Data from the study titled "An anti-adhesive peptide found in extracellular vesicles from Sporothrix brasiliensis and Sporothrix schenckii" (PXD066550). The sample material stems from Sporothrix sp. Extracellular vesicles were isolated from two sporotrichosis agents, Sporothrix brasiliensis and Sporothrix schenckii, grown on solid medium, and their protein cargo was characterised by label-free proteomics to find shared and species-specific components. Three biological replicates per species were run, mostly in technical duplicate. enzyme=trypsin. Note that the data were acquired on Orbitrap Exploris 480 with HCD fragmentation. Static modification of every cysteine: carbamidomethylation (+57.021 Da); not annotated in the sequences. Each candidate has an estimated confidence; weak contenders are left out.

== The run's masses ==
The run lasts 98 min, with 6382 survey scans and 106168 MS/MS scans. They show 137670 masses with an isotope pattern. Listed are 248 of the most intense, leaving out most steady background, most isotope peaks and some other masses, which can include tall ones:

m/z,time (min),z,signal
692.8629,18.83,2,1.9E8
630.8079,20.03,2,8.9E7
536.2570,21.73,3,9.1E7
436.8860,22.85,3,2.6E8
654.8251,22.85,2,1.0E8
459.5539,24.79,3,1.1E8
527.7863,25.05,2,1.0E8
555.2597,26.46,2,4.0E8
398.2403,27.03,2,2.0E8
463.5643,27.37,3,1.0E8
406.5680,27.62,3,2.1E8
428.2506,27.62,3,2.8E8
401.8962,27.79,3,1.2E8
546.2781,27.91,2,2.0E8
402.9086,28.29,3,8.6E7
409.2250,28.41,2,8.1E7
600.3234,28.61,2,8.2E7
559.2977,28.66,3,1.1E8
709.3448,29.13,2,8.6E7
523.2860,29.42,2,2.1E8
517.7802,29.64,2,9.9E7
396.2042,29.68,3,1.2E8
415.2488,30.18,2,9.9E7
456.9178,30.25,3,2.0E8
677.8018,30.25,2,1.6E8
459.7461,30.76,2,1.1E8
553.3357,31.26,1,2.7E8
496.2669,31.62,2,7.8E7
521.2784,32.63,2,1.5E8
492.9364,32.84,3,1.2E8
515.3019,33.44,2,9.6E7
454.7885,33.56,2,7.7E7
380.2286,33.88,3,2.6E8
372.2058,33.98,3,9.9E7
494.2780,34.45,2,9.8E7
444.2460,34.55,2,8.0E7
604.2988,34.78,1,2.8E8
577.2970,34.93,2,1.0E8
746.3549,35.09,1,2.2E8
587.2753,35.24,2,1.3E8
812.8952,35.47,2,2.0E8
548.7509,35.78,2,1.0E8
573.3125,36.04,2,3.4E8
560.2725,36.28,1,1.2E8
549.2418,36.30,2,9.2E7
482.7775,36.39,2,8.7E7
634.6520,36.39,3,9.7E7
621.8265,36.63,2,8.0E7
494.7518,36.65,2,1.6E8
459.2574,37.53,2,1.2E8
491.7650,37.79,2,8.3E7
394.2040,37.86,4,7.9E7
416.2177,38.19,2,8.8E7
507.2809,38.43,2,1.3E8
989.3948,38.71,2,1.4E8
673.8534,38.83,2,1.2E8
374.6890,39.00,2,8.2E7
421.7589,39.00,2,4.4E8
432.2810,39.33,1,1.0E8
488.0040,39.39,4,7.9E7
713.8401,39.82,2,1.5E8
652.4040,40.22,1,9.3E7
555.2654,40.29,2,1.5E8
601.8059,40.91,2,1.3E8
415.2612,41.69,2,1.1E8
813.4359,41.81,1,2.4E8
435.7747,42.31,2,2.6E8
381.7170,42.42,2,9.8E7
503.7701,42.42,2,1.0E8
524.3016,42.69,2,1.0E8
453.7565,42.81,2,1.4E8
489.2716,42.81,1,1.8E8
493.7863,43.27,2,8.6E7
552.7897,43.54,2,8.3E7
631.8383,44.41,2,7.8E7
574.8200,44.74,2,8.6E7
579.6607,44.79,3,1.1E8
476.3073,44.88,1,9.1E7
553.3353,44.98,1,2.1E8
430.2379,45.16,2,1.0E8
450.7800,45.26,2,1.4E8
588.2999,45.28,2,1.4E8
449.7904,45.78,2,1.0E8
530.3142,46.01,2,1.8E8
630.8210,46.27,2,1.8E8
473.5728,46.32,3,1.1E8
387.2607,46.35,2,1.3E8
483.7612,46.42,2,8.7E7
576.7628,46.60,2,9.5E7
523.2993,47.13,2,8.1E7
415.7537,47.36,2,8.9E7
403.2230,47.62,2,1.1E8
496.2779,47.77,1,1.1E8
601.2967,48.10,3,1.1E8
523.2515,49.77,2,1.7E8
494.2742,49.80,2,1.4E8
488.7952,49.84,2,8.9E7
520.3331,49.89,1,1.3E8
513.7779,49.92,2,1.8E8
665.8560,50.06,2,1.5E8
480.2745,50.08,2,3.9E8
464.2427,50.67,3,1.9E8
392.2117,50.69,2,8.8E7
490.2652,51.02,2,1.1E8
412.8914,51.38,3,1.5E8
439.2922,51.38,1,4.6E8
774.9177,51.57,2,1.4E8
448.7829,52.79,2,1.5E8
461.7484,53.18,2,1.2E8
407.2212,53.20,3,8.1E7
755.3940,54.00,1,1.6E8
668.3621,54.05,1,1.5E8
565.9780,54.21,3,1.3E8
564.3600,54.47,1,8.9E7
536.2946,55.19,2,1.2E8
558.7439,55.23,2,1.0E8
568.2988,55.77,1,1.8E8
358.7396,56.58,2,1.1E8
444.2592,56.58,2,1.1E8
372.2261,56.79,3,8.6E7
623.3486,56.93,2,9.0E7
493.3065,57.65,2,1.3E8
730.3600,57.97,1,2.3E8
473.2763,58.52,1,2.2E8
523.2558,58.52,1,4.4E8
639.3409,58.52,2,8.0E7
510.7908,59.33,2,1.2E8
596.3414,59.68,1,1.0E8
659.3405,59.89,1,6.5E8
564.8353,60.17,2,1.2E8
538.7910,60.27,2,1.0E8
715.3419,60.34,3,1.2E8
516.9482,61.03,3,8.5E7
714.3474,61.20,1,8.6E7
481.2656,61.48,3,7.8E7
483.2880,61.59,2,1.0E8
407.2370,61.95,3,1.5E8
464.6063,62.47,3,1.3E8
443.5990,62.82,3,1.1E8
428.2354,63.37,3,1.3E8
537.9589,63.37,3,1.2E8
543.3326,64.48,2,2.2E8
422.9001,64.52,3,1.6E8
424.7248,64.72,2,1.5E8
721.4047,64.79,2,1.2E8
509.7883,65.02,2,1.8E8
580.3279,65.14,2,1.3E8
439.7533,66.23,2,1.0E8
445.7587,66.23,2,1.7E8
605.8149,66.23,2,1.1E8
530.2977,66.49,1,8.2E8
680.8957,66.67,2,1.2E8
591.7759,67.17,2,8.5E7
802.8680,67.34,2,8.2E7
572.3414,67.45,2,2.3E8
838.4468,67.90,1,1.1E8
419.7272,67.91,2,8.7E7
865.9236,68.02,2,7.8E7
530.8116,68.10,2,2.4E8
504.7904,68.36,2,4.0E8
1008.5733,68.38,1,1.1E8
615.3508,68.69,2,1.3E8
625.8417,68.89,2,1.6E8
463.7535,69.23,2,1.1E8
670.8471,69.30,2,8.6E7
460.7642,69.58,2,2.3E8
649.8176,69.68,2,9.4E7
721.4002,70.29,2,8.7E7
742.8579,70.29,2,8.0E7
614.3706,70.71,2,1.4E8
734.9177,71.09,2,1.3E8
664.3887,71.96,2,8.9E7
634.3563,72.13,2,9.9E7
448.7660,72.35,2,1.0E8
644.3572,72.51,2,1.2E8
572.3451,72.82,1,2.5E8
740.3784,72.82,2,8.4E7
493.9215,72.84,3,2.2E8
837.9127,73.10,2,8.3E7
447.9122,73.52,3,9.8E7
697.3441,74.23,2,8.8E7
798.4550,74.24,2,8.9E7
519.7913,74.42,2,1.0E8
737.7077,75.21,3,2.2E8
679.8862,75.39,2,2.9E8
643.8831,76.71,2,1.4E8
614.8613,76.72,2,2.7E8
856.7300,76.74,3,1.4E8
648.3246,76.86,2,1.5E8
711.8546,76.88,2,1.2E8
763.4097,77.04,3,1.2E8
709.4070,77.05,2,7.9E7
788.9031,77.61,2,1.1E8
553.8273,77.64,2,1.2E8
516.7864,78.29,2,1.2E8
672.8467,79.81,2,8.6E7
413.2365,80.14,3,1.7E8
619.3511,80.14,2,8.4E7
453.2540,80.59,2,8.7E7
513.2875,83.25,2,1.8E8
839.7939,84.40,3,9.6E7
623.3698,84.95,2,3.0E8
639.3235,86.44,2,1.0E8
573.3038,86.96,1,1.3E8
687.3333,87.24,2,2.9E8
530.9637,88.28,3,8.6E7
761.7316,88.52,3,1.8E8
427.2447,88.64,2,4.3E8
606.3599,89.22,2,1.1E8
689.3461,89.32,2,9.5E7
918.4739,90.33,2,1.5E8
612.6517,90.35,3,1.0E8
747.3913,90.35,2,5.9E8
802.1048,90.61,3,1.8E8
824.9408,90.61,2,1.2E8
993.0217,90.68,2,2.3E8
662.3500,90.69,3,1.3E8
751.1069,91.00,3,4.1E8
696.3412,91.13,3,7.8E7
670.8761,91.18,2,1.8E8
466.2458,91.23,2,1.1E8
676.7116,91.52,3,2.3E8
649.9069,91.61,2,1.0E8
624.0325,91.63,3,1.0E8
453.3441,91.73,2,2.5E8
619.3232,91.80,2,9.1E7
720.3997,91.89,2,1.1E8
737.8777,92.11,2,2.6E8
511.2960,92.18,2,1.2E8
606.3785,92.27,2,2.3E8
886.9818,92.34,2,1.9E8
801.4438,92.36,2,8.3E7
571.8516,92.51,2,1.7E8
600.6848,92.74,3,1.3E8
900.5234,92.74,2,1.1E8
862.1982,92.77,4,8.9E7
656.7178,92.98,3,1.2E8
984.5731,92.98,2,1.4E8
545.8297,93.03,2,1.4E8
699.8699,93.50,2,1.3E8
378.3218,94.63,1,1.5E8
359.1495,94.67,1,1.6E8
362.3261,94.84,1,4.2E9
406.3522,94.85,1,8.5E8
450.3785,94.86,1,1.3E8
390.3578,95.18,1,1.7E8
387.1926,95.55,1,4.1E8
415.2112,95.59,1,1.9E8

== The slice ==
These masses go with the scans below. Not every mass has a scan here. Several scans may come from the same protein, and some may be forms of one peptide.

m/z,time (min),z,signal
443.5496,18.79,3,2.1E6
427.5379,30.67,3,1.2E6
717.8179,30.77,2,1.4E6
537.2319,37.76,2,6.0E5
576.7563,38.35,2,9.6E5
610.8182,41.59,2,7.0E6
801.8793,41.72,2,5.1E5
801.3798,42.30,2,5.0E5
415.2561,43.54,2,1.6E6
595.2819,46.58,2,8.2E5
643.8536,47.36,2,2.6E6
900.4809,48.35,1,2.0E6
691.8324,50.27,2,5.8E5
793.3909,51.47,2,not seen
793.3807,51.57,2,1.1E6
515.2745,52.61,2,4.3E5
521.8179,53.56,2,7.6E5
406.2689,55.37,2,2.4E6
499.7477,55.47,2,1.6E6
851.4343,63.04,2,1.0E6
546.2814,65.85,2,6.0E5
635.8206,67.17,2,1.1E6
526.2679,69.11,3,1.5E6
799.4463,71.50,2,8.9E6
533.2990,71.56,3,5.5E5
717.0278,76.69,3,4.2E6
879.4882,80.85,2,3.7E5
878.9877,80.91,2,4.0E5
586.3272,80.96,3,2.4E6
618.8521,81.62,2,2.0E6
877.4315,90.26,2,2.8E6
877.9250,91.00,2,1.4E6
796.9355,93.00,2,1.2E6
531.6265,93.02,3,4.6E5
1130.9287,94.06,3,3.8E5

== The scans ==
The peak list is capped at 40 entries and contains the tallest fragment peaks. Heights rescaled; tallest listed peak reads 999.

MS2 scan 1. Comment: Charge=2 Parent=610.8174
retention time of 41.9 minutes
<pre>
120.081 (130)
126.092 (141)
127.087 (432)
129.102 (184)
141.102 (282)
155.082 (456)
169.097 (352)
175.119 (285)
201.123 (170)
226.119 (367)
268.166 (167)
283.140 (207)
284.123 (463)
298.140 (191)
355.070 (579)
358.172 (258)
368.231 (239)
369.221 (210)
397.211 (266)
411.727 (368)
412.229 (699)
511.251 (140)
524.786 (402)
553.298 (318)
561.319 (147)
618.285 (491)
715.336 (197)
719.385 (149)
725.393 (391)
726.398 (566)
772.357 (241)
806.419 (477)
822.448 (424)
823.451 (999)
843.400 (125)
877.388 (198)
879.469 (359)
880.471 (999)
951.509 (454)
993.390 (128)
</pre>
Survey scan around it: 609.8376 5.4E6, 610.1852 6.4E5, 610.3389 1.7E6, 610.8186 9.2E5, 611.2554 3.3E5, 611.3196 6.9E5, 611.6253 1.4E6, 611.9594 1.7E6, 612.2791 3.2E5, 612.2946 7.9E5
Match: VSEVSSAPAFAR (prob. 90%)
Fragment annotation:
  806.419 y8+
  169.097 b2-H2O+
  175.119 y1+
  397.211 b4-H2O+
  298.140 b3-H2O+
  719.385 y7+
  561.319 y5+
  120.081 immonium F

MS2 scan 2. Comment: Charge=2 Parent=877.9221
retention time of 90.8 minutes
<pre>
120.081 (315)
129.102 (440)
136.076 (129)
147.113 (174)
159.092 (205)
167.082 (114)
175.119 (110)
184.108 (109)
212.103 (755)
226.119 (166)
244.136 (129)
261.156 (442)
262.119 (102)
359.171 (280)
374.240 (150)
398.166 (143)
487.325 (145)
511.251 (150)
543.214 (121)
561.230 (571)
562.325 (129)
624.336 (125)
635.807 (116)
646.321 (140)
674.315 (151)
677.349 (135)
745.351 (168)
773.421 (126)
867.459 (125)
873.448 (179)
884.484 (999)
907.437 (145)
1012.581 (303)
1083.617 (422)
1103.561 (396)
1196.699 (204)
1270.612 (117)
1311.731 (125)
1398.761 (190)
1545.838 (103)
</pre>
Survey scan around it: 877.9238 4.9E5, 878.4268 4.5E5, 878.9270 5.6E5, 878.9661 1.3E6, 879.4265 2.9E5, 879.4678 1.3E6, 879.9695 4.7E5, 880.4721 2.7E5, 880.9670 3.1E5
Match: WGFGGFPVTEN(+0.98)GTLGSK (prob. 85%)
Fragment annotation:
  129.102 y1-H2O+
  1103.561 y11+
  120.081 immonium F
  159.092 immonium W
  147.113 y1+
  907.437 y9+
  677.349 y7+
  562.325 y6+

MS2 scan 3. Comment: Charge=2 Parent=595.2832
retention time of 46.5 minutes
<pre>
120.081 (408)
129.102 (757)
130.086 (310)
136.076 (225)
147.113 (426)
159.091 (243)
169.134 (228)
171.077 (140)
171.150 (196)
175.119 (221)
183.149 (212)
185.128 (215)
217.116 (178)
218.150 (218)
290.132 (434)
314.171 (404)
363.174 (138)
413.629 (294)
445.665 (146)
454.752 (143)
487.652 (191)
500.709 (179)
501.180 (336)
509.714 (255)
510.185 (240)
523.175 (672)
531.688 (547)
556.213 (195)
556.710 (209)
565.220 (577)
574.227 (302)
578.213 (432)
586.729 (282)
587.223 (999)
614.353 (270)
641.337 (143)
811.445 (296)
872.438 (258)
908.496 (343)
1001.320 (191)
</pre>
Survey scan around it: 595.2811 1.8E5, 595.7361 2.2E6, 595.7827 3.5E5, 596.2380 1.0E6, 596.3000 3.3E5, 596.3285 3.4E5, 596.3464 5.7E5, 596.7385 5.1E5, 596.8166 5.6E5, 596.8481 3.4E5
Match: MWEEPVEAAK (prob. 90%)
Fragment annotation:
  129.102 y1-H2O+
  290.132 a2+
  147.113 y1+
  130.086 y1-NH3+
  614.353 y6+
  872.438 y8+
  159.091 immonium W
  218.150 y2+

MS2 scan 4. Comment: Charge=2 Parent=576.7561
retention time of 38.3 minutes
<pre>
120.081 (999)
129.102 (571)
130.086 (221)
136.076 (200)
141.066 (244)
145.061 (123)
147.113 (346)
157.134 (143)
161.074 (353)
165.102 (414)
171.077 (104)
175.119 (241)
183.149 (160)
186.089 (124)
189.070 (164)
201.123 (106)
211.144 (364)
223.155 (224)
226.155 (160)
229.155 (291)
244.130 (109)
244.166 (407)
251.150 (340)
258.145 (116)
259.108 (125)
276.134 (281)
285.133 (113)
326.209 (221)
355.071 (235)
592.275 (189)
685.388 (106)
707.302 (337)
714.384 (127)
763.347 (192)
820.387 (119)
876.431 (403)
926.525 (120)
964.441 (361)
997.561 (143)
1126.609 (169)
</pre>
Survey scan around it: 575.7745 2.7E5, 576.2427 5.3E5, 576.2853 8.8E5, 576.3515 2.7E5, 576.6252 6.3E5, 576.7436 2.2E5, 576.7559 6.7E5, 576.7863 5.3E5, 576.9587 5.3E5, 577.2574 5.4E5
Match: GMGSIDAMQDK (prob. 99%)
Fragment annotation:
  129.102 y1-H2O+
  964.441 y9+
  161.074 a2+
  147.113 y1+
  707.302 y6+
  130.086 y1-NH3+
  592.275 y5+
  189.070 b2+
  820.387 y7+
  258.145 GSI internal
  244.130 y2-H2O+

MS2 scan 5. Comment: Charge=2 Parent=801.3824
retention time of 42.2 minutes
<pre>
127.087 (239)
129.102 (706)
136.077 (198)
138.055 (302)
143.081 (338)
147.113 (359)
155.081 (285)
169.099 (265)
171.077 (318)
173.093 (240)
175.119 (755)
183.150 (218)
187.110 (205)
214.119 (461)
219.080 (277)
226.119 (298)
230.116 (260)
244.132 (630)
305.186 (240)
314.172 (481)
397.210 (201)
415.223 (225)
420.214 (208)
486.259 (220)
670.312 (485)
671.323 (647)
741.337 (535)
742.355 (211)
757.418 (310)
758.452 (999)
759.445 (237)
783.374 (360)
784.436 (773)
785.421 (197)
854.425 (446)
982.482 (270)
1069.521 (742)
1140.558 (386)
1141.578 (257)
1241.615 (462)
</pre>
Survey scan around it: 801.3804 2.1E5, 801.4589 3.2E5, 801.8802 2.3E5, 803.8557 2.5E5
Match: AAAM(+15.99)TASQLASYDSAK (prob. 99%)
Fragment annotation:
  1069.521 y10+
  129.102 y1-H2O+
  741.337 y7+
  670.312 y6+
  1241.615 y12+
  214.119 b3+
  854.425 y8+
  1140.558 y11+
  147.113 y1+
  143.081 b2+
  982.482 y9+
  305.186 y3+
  420.214 y4+
  136.077 immonium Y

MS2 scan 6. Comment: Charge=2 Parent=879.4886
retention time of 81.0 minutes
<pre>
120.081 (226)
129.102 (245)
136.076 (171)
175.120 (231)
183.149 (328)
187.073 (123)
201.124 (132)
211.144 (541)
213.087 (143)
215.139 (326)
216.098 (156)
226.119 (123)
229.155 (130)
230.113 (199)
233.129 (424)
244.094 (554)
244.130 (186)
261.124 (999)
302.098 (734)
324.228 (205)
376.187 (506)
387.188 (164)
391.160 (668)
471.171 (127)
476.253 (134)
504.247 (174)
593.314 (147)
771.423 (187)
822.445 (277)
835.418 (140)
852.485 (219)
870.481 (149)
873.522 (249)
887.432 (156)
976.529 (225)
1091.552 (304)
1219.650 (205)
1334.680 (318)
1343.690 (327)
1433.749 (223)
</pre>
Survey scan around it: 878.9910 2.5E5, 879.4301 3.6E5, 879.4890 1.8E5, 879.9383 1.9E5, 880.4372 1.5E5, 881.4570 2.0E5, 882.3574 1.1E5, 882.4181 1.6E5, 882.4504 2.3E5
Match: LPIVDKDGNLVSMISR via the M+1 peak (prob. 99%)
Fragment annotation:
  211.144 b2+
  183.149 a2+
  1334.680 y12+
  1091.552 y10+
  822.445 y15++
  175.120 y1+
  976.529 y9+
  1433.749 y13+
  324.228 b3+
  1219.650 y11+
  870.481 p-NH3++
  593.314 y5+

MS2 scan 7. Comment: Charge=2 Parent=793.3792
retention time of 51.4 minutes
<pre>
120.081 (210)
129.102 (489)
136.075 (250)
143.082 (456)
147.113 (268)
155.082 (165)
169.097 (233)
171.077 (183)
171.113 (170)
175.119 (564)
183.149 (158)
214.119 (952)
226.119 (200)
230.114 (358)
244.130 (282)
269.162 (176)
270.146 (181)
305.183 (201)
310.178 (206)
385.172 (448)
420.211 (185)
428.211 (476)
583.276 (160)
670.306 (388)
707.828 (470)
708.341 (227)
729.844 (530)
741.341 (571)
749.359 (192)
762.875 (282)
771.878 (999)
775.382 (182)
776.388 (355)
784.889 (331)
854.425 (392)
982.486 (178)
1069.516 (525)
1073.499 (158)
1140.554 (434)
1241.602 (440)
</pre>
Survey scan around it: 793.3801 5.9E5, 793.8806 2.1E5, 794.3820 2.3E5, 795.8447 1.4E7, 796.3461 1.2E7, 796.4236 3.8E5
Relative to scan 5, the neutral mass is about 16.01 Da lighter. The peaks in common include scan 5's y4+, y6+, y7+, y8+, y9+, y10+, y11+ and y12+.
Match: AAAMTASQLASYDSAK (prob. 99%)
Fragment annotation:
  214.119 b3+
  741.341 y7+
  1069.516 y10+
  129.102 y1-H2O+
  143.082 b2+
  1241.602 y12+
  1140.554 y11+
  854.425 y8+
  670.306 y6+
  147.113 y1+
  136.075 immonium Y
  305.183 y3+
  420.211 y4+
  982.486 y9+
  583.276 y5+

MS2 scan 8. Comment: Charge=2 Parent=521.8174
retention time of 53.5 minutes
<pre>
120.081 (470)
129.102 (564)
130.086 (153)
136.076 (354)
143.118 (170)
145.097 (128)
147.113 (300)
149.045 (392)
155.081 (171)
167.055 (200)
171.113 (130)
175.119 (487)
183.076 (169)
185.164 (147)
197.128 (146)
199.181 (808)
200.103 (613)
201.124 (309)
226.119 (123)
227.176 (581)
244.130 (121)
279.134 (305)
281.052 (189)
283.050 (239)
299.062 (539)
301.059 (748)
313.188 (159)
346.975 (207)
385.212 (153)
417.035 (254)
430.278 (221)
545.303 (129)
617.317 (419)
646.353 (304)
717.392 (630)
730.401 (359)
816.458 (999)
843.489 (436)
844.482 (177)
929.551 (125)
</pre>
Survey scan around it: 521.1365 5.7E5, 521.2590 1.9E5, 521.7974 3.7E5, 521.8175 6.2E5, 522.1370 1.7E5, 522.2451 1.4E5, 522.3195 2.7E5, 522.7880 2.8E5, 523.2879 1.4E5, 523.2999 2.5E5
Match: ILVATDLAAR (prob. 99%)
Fragment annotation:
  816.458 y8+
  199.181 a2+
  717.392 y7+
  227.176 b2+
  175.119 y1+
  646.353 y6+
  430.278 y4+
  545.303 y5+
  929.551 y9+

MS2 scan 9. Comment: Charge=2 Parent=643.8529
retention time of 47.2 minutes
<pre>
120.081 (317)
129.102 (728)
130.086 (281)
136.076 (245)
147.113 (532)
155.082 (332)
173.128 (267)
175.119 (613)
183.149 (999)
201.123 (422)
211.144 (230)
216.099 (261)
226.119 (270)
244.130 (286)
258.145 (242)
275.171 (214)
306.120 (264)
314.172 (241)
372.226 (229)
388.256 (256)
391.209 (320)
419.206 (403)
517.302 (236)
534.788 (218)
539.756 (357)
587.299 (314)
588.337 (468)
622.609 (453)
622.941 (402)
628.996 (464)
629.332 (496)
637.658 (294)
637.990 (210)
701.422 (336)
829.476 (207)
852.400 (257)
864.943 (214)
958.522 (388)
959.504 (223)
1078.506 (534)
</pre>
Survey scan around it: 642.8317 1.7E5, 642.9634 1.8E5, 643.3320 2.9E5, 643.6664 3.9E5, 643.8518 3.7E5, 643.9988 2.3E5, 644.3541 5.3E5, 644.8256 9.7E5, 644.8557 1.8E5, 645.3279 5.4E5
Match: LSQEQLAELQK (prob. 99%)
Fragment annotation:
  129.102 y1-H2O+
  147.113 y1+
  588.337 y5+
  201.123 b2+
  958.522 y8+
  701.422 y6+
  130.086 y1-NH3+
  173.128 a2+
  388.256 y3+
  258.145 y2-NH3+
  314.172 LAE internal
  517.302 y4+
  534.788 y9-H2O++
  275.171 y2+
  829.476 y7+

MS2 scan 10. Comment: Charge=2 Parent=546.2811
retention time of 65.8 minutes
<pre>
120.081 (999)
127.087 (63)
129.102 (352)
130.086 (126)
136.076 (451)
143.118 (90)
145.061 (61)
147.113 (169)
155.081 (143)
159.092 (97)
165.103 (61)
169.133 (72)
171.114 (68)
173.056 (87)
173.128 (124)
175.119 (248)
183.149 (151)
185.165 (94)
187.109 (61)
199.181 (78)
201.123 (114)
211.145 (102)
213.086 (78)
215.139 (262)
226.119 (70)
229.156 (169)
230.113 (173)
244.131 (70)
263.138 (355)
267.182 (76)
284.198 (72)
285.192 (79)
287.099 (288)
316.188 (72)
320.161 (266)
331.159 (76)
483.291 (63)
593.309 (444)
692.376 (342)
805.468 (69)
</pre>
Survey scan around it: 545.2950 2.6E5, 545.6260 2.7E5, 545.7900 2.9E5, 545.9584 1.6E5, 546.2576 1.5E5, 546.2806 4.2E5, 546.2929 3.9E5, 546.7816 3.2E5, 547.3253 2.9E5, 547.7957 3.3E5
Match: DGNLVSMISR (prob. 99%)
Fragment annotation:
  593.309 y5+
  692.376 y6+
  287.099 b3+
  175.119 y1+
  173.056 b2+
  805.468 y7+
  145.061 a2+

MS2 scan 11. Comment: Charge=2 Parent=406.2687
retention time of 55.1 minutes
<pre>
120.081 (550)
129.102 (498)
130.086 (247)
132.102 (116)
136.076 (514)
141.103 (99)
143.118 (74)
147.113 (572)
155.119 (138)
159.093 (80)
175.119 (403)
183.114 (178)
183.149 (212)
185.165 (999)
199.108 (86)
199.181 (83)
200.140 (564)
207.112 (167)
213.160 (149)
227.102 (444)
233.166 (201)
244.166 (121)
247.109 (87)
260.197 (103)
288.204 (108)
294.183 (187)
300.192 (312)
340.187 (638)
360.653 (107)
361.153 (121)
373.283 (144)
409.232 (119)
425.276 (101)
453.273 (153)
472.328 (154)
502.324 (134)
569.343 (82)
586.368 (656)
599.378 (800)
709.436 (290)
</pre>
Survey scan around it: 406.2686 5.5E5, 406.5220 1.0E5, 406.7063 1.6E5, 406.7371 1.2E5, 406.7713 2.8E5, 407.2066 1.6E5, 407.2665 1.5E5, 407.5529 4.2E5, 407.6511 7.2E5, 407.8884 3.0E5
Match: VLPELLK (prob. 85%)
Fragment annotation:
  185.165 a2+
  599.378 y5+
  340.187 LPE internal
  147.113 y1+
  129.102 y1-H2O+
  300.192 y5++
  130.086 y1-NH3+
  453.273 LPEL internal
  213.160 b2+
  373.283 y3+
  502.324 y4+
  260.197 y2+

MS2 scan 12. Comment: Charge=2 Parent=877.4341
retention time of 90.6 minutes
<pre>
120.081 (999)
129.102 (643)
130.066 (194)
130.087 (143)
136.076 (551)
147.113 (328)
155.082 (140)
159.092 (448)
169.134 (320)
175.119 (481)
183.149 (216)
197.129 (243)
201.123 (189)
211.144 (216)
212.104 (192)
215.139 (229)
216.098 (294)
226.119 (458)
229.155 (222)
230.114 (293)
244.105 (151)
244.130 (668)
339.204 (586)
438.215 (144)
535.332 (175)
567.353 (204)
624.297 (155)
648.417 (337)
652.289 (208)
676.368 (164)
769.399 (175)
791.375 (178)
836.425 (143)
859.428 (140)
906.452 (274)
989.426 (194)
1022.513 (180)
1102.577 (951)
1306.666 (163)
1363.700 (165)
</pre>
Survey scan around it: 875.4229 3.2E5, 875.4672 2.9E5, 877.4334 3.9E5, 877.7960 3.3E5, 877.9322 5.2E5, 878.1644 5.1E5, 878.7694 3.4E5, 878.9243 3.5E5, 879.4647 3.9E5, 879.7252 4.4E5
Against scan 2, the neutral mass is about 0.98 Da lighter. The peaks in common include scan 2's y1+. Shifted by that mass: that scan's y7+ to 676.368, y9+ to 906.452, y11+ to 1102.577.
Match: WGFGGFPVTENGTLGSK (prob. 90%)
Fragment annotation:
  120.081 immonium F
  1102.577 y11+
  129.102 y1-H2O+
  159.092 immonium W
  147.113 y1+
  906.452 y9+
  652.289 b6+
  1363.700 y14+
  676.368 y7+
  1306.666 y13+
  624.297 a6+
  244.105 b2+
  130.087 y1-NH3+

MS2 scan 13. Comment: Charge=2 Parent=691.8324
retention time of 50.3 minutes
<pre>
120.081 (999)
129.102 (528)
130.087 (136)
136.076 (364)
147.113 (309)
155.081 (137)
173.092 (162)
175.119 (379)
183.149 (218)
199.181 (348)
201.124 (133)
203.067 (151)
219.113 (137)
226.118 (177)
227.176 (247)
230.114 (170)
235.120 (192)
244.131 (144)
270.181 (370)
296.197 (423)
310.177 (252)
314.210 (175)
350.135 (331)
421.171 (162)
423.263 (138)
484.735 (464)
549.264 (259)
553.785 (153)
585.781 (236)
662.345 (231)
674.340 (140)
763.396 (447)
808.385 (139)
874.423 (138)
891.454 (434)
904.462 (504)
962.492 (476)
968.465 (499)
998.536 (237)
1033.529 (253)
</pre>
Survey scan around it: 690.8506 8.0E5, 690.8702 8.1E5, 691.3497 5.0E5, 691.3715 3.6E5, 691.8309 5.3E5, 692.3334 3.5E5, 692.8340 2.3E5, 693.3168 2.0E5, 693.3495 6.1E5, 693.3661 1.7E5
Match: SDFAAQTLAESSR (prob. 99%)
Fragment annotation:
  120.081 immonium F
  962.492 y9+
  763.396 y7+
  891.454 y8+
  175.119 y1+
  350.135 b3+
  549.264 y5+
  1033.529 y10+
  662.345 y6+
  421.171 b4+
  203.067 b2+
  874.423 y8-NH3+

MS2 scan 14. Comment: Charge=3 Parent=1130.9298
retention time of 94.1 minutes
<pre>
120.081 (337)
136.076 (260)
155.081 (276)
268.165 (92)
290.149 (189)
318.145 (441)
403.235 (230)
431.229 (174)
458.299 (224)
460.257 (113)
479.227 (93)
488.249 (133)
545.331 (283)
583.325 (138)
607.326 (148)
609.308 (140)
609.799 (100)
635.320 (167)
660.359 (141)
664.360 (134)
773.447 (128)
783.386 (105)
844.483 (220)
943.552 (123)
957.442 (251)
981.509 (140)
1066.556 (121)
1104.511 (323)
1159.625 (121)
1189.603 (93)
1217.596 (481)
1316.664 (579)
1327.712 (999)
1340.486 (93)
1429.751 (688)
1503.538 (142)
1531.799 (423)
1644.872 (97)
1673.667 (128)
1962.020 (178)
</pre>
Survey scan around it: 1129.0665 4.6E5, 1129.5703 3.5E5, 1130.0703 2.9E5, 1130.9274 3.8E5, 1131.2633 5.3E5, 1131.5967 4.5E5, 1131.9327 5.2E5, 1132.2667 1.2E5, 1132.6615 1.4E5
Match: VHGGLTYNDFLVLPGYIGFPASEVALDSPITK (prob. 90%)
Fragment annotation:
  1327.712 y13+
  1429.751 b13+
  1316.664 b12+
  1217.596 b11+
  318.145 PGY internal
  1531.799 y15+
  120.081 immonium F
  1104.511 b10+
  545.331 y5+
  155.081 PG internal
  136.076 immonium Y
  957.442 b9+
  458.299 y4+
  844.483 y8+
  1962.020 y19+
  431.229 LPGY internal
  635.320 PGYIGF internal
  607.326 y12-NH3++
  660.359 y6+
  609.308 b11++
  981.509 y19++
  664.360 y13++
  488.249 PGYIG internal
  773.447 y7+
  943.552 y9+
  1159.625 y11+
  1644.872 y16+
  1189.603 a11+
  479.227 b9++
  268.165 LPG internal

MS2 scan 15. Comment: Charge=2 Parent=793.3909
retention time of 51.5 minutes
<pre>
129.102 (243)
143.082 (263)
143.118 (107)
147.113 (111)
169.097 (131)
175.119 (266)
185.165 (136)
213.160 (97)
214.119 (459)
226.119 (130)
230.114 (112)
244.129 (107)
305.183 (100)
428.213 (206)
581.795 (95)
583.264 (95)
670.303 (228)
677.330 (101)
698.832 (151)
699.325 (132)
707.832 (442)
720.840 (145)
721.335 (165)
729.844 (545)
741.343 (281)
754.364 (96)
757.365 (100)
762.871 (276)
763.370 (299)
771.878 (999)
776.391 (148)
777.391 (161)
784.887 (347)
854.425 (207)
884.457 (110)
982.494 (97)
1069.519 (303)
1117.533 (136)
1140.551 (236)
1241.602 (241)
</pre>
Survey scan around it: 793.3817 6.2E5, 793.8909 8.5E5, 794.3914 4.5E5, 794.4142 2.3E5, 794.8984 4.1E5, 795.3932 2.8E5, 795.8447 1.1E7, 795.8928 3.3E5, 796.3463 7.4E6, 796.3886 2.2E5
The same precursor as scan 7 and at about the same time. The peaks in common include that scan's y3+, y6+, y7+, y8+, y9+, y10+, y11+ and y12+.
Match: AAAMTASQLASYDSAK (prob. 90%)
Fragment annotation:
  214.119 b3+
  1069.519 y10+
  741.343 y7+
  143.082 b2+
  129.102 y1-H2O+
  1241.602 y12+
  1140.551 y11+
  670.303 y6+
  854.425 y8+
  147.113 y1+
  305.183 y3+
  982.494 y9+

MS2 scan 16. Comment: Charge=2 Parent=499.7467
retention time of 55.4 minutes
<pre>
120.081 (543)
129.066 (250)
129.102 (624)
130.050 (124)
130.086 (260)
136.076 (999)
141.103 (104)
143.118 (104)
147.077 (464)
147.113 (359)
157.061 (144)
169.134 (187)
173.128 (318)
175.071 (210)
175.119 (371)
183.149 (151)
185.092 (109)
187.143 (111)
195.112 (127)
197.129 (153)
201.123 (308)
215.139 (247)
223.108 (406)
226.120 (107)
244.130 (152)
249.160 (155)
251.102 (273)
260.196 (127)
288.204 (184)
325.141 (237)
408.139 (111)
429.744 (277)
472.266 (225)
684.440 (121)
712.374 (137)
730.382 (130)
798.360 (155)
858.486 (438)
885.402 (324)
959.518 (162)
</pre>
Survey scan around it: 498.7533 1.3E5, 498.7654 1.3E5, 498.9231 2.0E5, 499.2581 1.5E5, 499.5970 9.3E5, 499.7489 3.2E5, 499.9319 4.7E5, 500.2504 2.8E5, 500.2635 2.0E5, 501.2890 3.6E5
Match: ISYDEMLK (prob. 98%)
Fragment annotation:
  136.076 immonium Y
  129.102 y1-H2O+
  147.113 y1+
  885.402 y7+
  173.128 a2+
  201.123 b2+
  130.086 y1-NH3+
  260.196 y2+
  408.139 YDE internal

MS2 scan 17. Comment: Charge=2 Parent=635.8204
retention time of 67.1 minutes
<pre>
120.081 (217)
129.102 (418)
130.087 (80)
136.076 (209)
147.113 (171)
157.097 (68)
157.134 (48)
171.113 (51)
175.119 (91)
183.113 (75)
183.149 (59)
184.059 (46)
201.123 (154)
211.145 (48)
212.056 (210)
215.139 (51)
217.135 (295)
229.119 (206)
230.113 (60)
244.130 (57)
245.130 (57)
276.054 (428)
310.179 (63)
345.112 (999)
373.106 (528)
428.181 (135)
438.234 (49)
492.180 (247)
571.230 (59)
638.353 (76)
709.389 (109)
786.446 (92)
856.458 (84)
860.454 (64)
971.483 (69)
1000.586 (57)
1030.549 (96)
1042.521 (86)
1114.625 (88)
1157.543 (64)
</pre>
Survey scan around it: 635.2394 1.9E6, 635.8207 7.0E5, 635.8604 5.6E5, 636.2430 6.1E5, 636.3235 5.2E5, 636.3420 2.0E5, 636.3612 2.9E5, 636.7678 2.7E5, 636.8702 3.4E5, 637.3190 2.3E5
Match: IDADFASLQYK (prob. 99%)
Fragment annotation:
  129.102 y1-H2O+
  120.081 immonium F
  136.076 immonium Y
  229.119 b2+
  147.113 y1+
  201.123 a2+
  709.389 y6+
  1042.521 y9+
  856.458 y7+
  130.087 y1-NH3+
  638.353 y5+
  971.483 y8+
  1157.543 y10+
  310.179 y2+
  438.234 y3+

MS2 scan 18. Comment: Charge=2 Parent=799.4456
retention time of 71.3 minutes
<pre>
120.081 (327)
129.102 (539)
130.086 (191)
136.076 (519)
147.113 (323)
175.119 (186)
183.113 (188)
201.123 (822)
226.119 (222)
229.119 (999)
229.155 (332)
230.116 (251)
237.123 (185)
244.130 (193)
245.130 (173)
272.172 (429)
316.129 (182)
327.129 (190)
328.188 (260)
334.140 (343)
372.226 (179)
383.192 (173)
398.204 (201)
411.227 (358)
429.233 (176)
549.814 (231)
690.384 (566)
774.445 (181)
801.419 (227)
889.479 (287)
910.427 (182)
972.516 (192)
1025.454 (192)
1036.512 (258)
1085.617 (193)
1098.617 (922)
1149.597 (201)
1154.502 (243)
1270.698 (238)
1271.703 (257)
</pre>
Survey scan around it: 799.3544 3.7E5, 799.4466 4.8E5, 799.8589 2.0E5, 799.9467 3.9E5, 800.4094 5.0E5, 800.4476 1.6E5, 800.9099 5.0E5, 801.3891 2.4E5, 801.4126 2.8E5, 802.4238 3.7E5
Match: DLVTAPAGVTLVEANK (prob. 90%)
Fragment annotation:
  229.119 b2+
  1098.617 y11+
  201.123 a2+
  129.102 y1-H2O+
  411.227 b4-H2O+
  147.113 y1+
  328.188 b3+
  1271.703 y13+ isotope
  1270.698 y13+
  549.814 y11++
  226.119 PAG internal
  244.130 y2-NH3+
  130.086 y1-NH3+
  774.445 y7+
  429.233 b4+
Likely interfering peptide: YTSVLM(+15.99)AQPFEVAK/2 at m/z 800.41, with y6+ 690.384, y8+ 889.479, y9+ 1036.512, y10+ 1149.597

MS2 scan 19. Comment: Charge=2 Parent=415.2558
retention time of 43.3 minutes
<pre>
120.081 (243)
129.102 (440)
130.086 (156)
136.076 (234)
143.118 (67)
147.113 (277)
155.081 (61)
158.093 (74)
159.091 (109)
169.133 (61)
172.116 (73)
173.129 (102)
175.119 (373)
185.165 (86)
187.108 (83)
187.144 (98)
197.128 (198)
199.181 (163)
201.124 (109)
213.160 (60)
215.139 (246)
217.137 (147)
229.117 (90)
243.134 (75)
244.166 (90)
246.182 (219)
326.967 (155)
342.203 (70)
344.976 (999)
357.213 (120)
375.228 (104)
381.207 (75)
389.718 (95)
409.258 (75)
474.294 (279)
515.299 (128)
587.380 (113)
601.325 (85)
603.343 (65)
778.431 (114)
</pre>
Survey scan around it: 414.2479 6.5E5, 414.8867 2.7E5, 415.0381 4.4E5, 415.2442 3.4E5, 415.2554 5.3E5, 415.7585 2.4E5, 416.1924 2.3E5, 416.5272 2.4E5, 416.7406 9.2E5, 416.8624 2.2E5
Match: ELIVEVK (prob. 90%)
Fragment annotation:
  129.102 y1-H2O+
  474.294 y4+
  147.113 y1+
  215.139 a2+
  246.182 y2+
  130.086 y1-NH3+
  357.213 y3-H2O+
  587.380 y5+
  375.228 y3+
  243.134 b2+
  342.203 IVE internal

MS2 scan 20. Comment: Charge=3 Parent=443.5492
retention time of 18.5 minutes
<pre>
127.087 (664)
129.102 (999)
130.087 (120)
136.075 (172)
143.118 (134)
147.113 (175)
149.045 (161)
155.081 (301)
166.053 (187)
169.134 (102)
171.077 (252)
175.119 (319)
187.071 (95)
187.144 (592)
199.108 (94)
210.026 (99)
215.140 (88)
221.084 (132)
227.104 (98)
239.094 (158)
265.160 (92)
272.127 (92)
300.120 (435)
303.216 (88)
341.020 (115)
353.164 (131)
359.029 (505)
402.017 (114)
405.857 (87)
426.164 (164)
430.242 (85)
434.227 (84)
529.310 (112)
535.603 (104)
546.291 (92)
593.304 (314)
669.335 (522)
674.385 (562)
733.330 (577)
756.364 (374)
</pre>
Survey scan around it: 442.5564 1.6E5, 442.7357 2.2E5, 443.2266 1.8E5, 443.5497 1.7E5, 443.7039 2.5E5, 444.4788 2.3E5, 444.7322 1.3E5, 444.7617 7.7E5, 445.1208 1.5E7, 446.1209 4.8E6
Match: LPEDEDTPEKR (prob. 90%)
Fragment annotation:
  175.119 y1+
  529.310 y4+
  265.160 y4++
  303.216 y2+
  405.857 y10+++

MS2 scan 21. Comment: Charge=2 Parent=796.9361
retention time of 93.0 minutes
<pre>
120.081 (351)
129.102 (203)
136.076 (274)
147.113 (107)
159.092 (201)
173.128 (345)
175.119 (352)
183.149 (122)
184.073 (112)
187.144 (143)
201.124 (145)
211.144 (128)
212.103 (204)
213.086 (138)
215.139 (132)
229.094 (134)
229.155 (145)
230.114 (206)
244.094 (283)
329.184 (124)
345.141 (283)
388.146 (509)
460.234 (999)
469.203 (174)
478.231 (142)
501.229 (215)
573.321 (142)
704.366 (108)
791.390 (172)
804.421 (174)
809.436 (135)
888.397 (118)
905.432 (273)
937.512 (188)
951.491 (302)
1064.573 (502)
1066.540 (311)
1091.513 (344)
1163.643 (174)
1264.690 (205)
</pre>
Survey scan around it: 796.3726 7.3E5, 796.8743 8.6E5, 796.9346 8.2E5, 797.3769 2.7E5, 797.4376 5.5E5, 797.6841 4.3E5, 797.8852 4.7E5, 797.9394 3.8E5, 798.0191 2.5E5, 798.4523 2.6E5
Match: TVQTVLFNLVTSDR (prob. 99%)
Fragment annotation:
  1064.573 y9+
  175.119 y1+
  120.081 immonium F
  173.128 a2+
  951.491 y8+
  1264.690 y11+
  804.421 y7+
  1163.643 y10+
  201.124 b2+
  478.231 y4+
  573.321 y10-H2O++
  329.184 b3+

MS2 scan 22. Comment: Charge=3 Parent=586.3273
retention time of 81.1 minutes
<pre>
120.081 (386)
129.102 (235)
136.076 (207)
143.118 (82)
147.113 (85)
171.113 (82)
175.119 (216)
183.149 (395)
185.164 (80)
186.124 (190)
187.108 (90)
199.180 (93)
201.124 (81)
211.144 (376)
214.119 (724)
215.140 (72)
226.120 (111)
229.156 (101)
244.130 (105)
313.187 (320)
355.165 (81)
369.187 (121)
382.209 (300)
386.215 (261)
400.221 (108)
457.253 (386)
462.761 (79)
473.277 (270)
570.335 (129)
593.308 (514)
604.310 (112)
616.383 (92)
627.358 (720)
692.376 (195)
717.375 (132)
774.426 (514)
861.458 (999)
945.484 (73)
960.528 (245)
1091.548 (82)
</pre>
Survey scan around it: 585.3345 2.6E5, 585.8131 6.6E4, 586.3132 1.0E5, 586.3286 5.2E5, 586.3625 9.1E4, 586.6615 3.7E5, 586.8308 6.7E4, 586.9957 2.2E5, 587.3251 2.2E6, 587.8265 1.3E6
Compared with scan 10, the neutral mass is about 665.41 Da heavier. Shared peaks include that scan's y1+, y5+ and y6+.
Match: LPIVDKDGNLVSMISR (prob. 90%)
Fragment annotation:
  593.308 y5+
  183.149 a2+
  211.144 b2+
  175.119 y1+
  692.376 y6+
  717.375 y13++
  1091.548 y10+

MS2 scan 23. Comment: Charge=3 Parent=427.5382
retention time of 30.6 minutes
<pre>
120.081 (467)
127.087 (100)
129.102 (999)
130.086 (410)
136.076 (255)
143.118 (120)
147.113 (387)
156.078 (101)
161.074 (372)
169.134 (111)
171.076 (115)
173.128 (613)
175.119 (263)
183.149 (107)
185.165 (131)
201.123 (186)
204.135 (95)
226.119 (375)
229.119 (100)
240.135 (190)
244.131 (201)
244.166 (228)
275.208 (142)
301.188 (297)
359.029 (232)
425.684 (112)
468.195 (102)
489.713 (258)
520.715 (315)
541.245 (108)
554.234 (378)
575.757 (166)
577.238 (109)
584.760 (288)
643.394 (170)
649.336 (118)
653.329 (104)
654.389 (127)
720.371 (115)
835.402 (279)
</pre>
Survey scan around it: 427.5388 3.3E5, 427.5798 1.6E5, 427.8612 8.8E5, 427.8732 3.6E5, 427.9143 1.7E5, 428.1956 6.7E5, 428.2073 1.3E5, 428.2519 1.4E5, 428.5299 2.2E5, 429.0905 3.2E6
Relative to scan 4, this peptide measures about 128.10 Da heavier. Recurring here: scan 4's y1+. Shifted by that mass: that scan's y5+ to 720.371 (y6+ here), y6+ to 835.402 (y7+ here).
Match: GMGSIDAMQDKK (prob. 90%)
Fragment annotation:
  129.102 y1-H2O+
  130.086 y1-NH3+
  147.113 y1+
  161.074 a2+
  835.402 y7+
  275.208 y2+
  649.336 y5+
  720.371 y6+

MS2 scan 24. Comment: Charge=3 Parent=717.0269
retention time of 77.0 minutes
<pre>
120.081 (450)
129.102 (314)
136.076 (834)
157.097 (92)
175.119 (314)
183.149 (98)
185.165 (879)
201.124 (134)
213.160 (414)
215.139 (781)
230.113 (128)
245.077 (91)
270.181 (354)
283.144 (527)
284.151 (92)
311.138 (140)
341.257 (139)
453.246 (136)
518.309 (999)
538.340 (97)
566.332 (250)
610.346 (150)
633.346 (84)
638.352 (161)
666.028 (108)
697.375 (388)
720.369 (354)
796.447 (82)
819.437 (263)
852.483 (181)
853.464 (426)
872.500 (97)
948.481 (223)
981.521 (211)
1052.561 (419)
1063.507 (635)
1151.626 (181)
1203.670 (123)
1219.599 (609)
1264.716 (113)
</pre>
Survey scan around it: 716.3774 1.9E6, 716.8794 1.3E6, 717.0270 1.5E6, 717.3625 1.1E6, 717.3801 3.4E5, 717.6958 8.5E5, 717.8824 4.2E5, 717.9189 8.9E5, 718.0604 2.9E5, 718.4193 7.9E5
Match: YFSEGDSVLVAQGVSGAVAHR (prob. 99%)
Fragment annotation:
  136.076 immonium Y
  283.144 a2+
  120.081 immonium F
  853.464 y9+
  1052.561 y11+
  697.375 y7+
  175.119 y1+
  981.521 y10+
  1151.626 y12+
  610.346 y6+
  311.138 b2+
  1264.716 y13+
  796.447 y8+

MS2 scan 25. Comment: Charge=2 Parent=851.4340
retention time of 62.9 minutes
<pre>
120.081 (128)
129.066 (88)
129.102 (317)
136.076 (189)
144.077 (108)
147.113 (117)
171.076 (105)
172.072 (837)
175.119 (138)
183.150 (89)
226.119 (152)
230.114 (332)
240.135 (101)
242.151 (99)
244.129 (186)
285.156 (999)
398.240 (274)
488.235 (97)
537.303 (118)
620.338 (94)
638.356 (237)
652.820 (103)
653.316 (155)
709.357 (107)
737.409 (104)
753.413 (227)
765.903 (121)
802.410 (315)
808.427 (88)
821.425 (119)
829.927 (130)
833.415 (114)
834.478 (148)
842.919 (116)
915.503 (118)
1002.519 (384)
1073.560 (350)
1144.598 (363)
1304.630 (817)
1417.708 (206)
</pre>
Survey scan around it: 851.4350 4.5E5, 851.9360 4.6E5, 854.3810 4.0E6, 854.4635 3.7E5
Match: (+43.01)-QLICAASIGTRPEDK (prob. 90%)
Fragment annotation:
  285.156 b2+
  172.072 b1+
  1304.630 y12+
  1002.519 y9+
  1144.598 y11+
  1073.560 y10+
  230.114 AAS internal
  129.102 y1-H2O+
  802.410 y7+
  398.240 b3+
  1417.708 y13+
  244.129 y2-H2O+
  653.316 y12++ isotope
  765.903 y14++
  915.503 y8+
  147.113 y1+
  842.919 p-NH3++
  144.077 a1+
  709.357 y13++
  652.820 y12++
  488.235 y4+

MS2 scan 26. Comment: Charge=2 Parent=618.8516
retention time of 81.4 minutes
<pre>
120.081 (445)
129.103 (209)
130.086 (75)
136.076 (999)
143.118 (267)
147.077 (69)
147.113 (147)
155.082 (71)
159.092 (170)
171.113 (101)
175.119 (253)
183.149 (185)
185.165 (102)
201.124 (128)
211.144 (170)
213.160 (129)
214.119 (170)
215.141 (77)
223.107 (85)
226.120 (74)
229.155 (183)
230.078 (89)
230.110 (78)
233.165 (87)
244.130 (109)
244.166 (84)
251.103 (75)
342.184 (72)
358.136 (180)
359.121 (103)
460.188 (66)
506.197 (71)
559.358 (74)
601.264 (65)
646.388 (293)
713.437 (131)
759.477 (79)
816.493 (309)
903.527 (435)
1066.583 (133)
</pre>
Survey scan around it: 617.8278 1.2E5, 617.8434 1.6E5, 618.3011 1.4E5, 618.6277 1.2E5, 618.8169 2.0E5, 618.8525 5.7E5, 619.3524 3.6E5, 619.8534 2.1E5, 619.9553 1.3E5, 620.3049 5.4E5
Match: GLYSGLSASLLR (prob. 99%)
Fragment annotation:
  136.076 immonium Y
  903.527 y9+
  816.493 y8+
  646.388 y6+
  143.118 a2+
  175.119 y1+
  1066.583 y10+
  201.124 LS internal
  171.113 b2+
  223.107 YS-CO internal
  759.477 y7+
  251.103 YS internal
  559.358 y5+

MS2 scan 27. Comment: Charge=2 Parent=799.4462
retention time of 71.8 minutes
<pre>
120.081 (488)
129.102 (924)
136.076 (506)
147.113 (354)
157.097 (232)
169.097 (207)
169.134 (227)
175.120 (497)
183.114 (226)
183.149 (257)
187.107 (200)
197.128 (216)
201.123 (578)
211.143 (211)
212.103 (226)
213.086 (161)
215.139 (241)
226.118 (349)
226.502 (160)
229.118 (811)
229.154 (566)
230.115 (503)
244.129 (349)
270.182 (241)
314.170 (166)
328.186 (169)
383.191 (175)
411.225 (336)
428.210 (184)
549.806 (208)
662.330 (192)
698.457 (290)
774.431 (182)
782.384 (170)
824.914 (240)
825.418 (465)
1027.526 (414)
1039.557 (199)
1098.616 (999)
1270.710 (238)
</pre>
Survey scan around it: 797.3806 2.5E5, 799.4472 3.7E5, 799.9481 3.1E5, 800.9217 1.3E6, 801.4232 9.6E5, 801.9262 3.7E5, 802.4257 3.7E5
The same precursor as scan 18. The peaks in common include that scan's b2+, b3+, y1+, y7+, y11+, y11++ and y13+.
Match: DLVTAPAGVTLVEANK (prob. 90%)
Fragment annotation:
  1098.616 y11+
  129.102 y1-H2O+
  229.118 b2+
  201.123 a2+
  147.113 y1+
  226.118 PAG internal
  244.129 y2-NH3+
  411.225 b4-H2O+
  1270.710 y13+
  549.806 y11++
  774.431 y7+
  328.186 b3+

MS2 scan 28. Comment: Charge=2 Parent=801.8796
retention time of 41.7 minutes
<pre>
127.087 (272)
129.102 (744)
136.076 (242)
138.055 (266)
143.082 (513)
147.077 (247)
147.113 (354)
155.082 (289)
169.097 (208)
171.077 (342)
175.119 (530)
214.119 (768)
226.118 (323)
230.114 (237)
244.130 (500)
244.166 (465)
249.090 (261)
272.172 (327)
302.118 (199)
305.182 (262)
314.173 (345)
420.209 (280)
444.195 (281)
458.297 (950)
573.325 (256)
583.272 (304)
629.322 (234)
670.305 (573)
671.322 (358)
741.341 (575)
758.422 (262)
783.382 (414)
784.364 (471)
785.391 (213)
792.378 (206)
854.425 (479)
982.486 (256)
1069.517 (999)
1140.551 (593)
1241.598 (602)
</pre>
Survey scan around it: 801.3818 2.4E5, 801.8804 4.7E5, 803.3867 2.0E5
Match: AAAM(+15.99)TASQLASYDSAK via the M+1 peak (prob. 99%)
Fragment annotation:
  1069.517 y10+
  214.119 b3+
  129.102 y1-H2O+
  1241.598 y12+
  1140.551 y11+
  741.341 y7+
  670.305 y6+
  143.082 b2+
  854.425 y8+
  147.113 y1+
  583.272 y5+
  444.195 b5-H2O+
  420.209 y4+
  305.182 y3+
  249.090 M(+15.99)T internal
  982.486 y9+
  136.076 immonium Y
  792.378 p-H2O++

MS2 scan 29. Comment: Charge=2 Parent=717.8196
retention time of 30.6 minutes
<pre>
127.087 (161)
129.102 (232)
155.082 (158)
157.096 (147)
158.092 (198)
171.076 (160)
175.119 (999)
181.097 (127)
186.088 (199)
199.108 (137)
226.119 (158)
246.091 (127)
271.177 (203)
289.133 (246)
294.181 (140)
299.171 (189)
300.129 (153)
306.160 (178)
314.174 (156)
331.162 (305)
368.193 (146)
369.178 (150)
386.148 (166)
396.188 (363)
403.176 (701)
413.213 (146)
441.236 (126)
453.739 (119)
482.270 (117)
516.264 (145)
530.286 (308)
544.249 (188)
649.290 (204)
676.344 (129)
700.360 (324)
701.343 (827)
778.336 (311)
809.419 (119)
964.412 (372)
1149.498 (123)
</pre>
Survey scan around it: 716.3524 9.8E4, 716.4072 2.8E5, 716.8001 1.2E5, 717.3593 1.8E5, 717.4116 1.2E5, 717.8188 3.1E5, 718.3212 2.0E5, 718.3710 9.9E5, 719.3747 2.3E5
Match: VGEGQWESDQSGR (prob. 99%)
Fragment annotation:
  175.119 y1+
  964.412 y8+
  778.336 y7+
  129.102 a2+
  649.290 y6+
  158.092 y1-NH3+
  544.249 y5-H2O+
  157.096 b2+
  1149.498 y10+

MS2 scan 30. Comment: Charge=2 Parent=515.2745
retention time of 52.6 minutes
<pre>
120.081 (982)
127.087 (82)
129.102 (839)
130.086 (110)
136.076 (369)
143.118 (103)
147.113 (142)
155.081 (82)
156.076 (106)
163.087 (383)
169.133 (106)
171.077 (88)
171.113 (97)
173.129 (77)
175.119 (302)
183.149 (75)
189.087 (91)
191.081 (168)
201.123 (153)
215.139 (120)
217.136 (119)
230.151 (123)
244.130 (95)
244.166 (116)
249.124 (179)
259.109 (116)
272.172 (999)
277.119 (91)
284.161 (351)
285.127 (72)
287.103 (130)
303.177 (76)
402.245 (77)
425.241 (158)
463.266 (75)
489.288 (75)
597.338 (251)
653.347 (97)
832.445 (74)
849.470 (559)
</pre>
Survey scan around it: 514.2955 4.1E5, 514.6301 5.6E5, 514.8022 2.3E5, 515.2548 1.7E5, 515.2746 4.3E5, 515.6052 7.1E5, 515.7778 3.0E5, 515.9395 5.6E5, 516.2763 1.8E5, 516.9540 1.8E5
Match: STLMPIDPR (prob. 70%)
Fragment annotation:
  272.172 y2+
  284.161 b3-H2O+
  175.119 y1+
  597.338 y5+
  189.087 b2+
  171.077 b2-H2O+

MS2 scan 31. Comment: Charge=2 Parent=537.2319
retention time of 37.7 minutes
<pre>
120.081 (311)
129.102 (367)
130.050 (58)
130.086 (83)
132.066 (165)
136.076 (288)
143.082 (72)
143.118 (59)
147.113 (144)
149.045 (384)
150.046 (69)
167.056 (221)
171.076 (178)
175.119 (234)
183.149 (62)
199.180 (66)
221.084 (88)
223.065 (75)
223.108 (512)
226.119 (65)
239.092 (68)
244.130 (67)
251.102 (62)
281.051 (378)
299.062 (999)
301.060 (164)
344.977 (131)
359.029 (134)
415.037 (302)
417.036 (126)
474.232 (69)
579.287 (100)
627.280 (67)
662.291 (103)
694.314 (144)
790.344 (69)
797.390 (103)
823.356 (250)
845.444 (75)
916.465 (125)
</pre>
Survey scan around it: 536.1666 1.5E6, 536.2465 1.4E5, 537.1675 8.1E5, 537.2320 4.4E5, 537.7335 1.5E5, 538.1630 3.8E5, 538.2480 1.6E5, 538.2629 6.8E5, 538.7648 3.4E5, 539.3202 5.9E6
Match: SYEDEFQR (prob. 98%)
Fragment annotation:
  223.108 a2+
  120.081 immonium F
  136.076 immonium Y
  823.356 y6+
  175.119 y1+
  694.314 y5+
  579.287 y4+
  251.102 b2+

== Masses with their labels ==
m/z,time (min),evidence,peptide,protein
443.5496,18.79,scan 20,LPEDEDTPEKR,ncs1
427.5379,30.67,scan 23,GMGSIDAMQDKK,IMD1
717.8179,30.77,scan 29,VGEGQWESDQSGR,WSC4
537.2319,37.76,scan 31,SYEDEFQR,SDA1
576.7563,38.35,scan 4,GMGSIDAMQDK,IMD1
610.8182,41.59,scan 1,VSEVSSAPAFAR,WSC4
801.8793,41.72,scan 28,AAAM(+15.99)TASQLASYDSAK via the M+1 peak,DIC1
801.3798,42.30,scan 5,AAAM(+15.99)TASQLASYDSAK,DIC1
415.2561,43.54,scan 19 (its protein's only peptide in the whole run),ELIVEVK,Probable beta-glucosidase btgE (A0ABP0ASF3) (rests on one peptide)
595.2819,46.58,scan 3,MWEEPVEAAK,SEC20
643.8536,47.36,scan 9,LSQEQLAELQK,ncs1
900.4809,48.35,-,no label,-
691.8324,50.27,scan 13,SDFAAQTLAESSR,SEC20
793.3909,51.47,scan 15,AAAMTASQLASYDSAK,DIC1
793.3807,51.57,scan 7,AAAMTASQLASYDSAK,DIC1
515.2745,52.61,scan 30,STLMPIDPR (uncertain),"WSC4, if the peptide is right"
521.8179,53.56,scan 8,ILVATDLAAR,DBP6
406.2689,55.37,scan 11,VLPELLK,DBP6
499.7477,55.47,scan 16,ISYDEMLK,ncs1
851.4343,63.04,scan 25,(+43.01)-QLICAASIGTRPEDK,IMD1
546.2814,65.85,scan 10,DGNLVSMISR,IMD1
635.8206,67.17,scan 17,IDADFASLQYK,SDA1
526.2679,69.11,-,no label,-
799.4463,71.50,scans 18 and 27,DLVTAPAGVTLVEANK,IMD1
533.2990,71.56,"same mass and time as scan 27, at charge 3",DLVTAPAGVTLVEANK,IMD1
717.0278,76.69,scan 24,YFSEGDSVLVAQGVSGAVAHR,IMD1
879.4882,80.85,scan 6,LPIVDKDGNLVSMISR via the M+1 peak,IMD1
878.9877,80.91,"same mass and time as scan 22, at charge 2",LPIVDKDGNLVSMISR,IMD1
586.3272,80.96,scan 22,LPIVDKDGNLVSMISR,IMD1
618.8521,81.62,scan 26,GLYSGLSASLLR,DIC1
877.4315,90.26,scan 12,WGFGGFPVTENGTLGSK,IMD1
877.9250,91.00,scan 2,WGFGGFPVTEN(+0.98)GTLGSK,IMD1
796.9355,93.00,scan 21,TVQTVLFNLVTSDR,SDA1
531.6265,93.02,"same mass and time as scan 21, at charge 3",TVQTVLFNLVTSDR,SDA1
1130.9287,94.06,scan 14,VHGGLTYNDFLVLPGYIGFPASEVALDSPITK,IMD1

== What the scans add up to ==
- Scans 1 and 29: 2 peptides of Cell wall integrity and stress response component 4 (WSC4, A0ABP0B1B7, Sporothrix eucalyptigena). These scans cover residues 240-251 and 253-265 of its 327 residues. Scan 30 may belong here too.
- Scans 2, 4, 6, 10, 12, 14, 18, 22, 23, 24, 25 and 27: 9 peptides of Inosine-5'-monophosphate dehydrogenase (IMD1, A0ABP0C742, Sporothrix eucalyptigena). These scans cover residues 40-71, 151-167, 194-209, 219-234, 254-268, 425-436 and 454-474 of its 538 residues.
- Scans 3 and 13: 2 peptides of Protein transport protein sec20 (SEC20, A0ABP0B0N4, Sporothrix eucalyptigena). These scans cover residues 262-274 and 449-458 of its 492 residues.
- Scans 5, 7, 15, 26 and 28: 2 peptides of Mitochondrial dicarboxylate transporter (DIC1, A0ABP0BDK2, Sporothrix eucalyptigena). These scans cover residues 91-102 and 214-229 of its 333 residues.
- Scans 8 and 11: 2 peptides of ATP-dependent RNA helicase (DBP6, A0ABP0DHQ0, Sporothrix epigloea). These scans cover residues 666-672 and 856-865 of its 1013 residues.
- Scans 9, 16 and 20: 3 peptides of Calcium-binding protein NCS-1 (ncs1, A0ABP0CCZ8, Sporothrix eucalyptigena). These scans cover residues 8-18, 116-123 and 138-148 of its 190 residues.
- Scans 17, 21 and 31: 3 peptides of Protein SDA1 (SDA1, A0ABP0CKZ8, Sporothrix eucalyptigena). These scans cover residues 12-22, 29-36 and 168-181 of its 786 residues.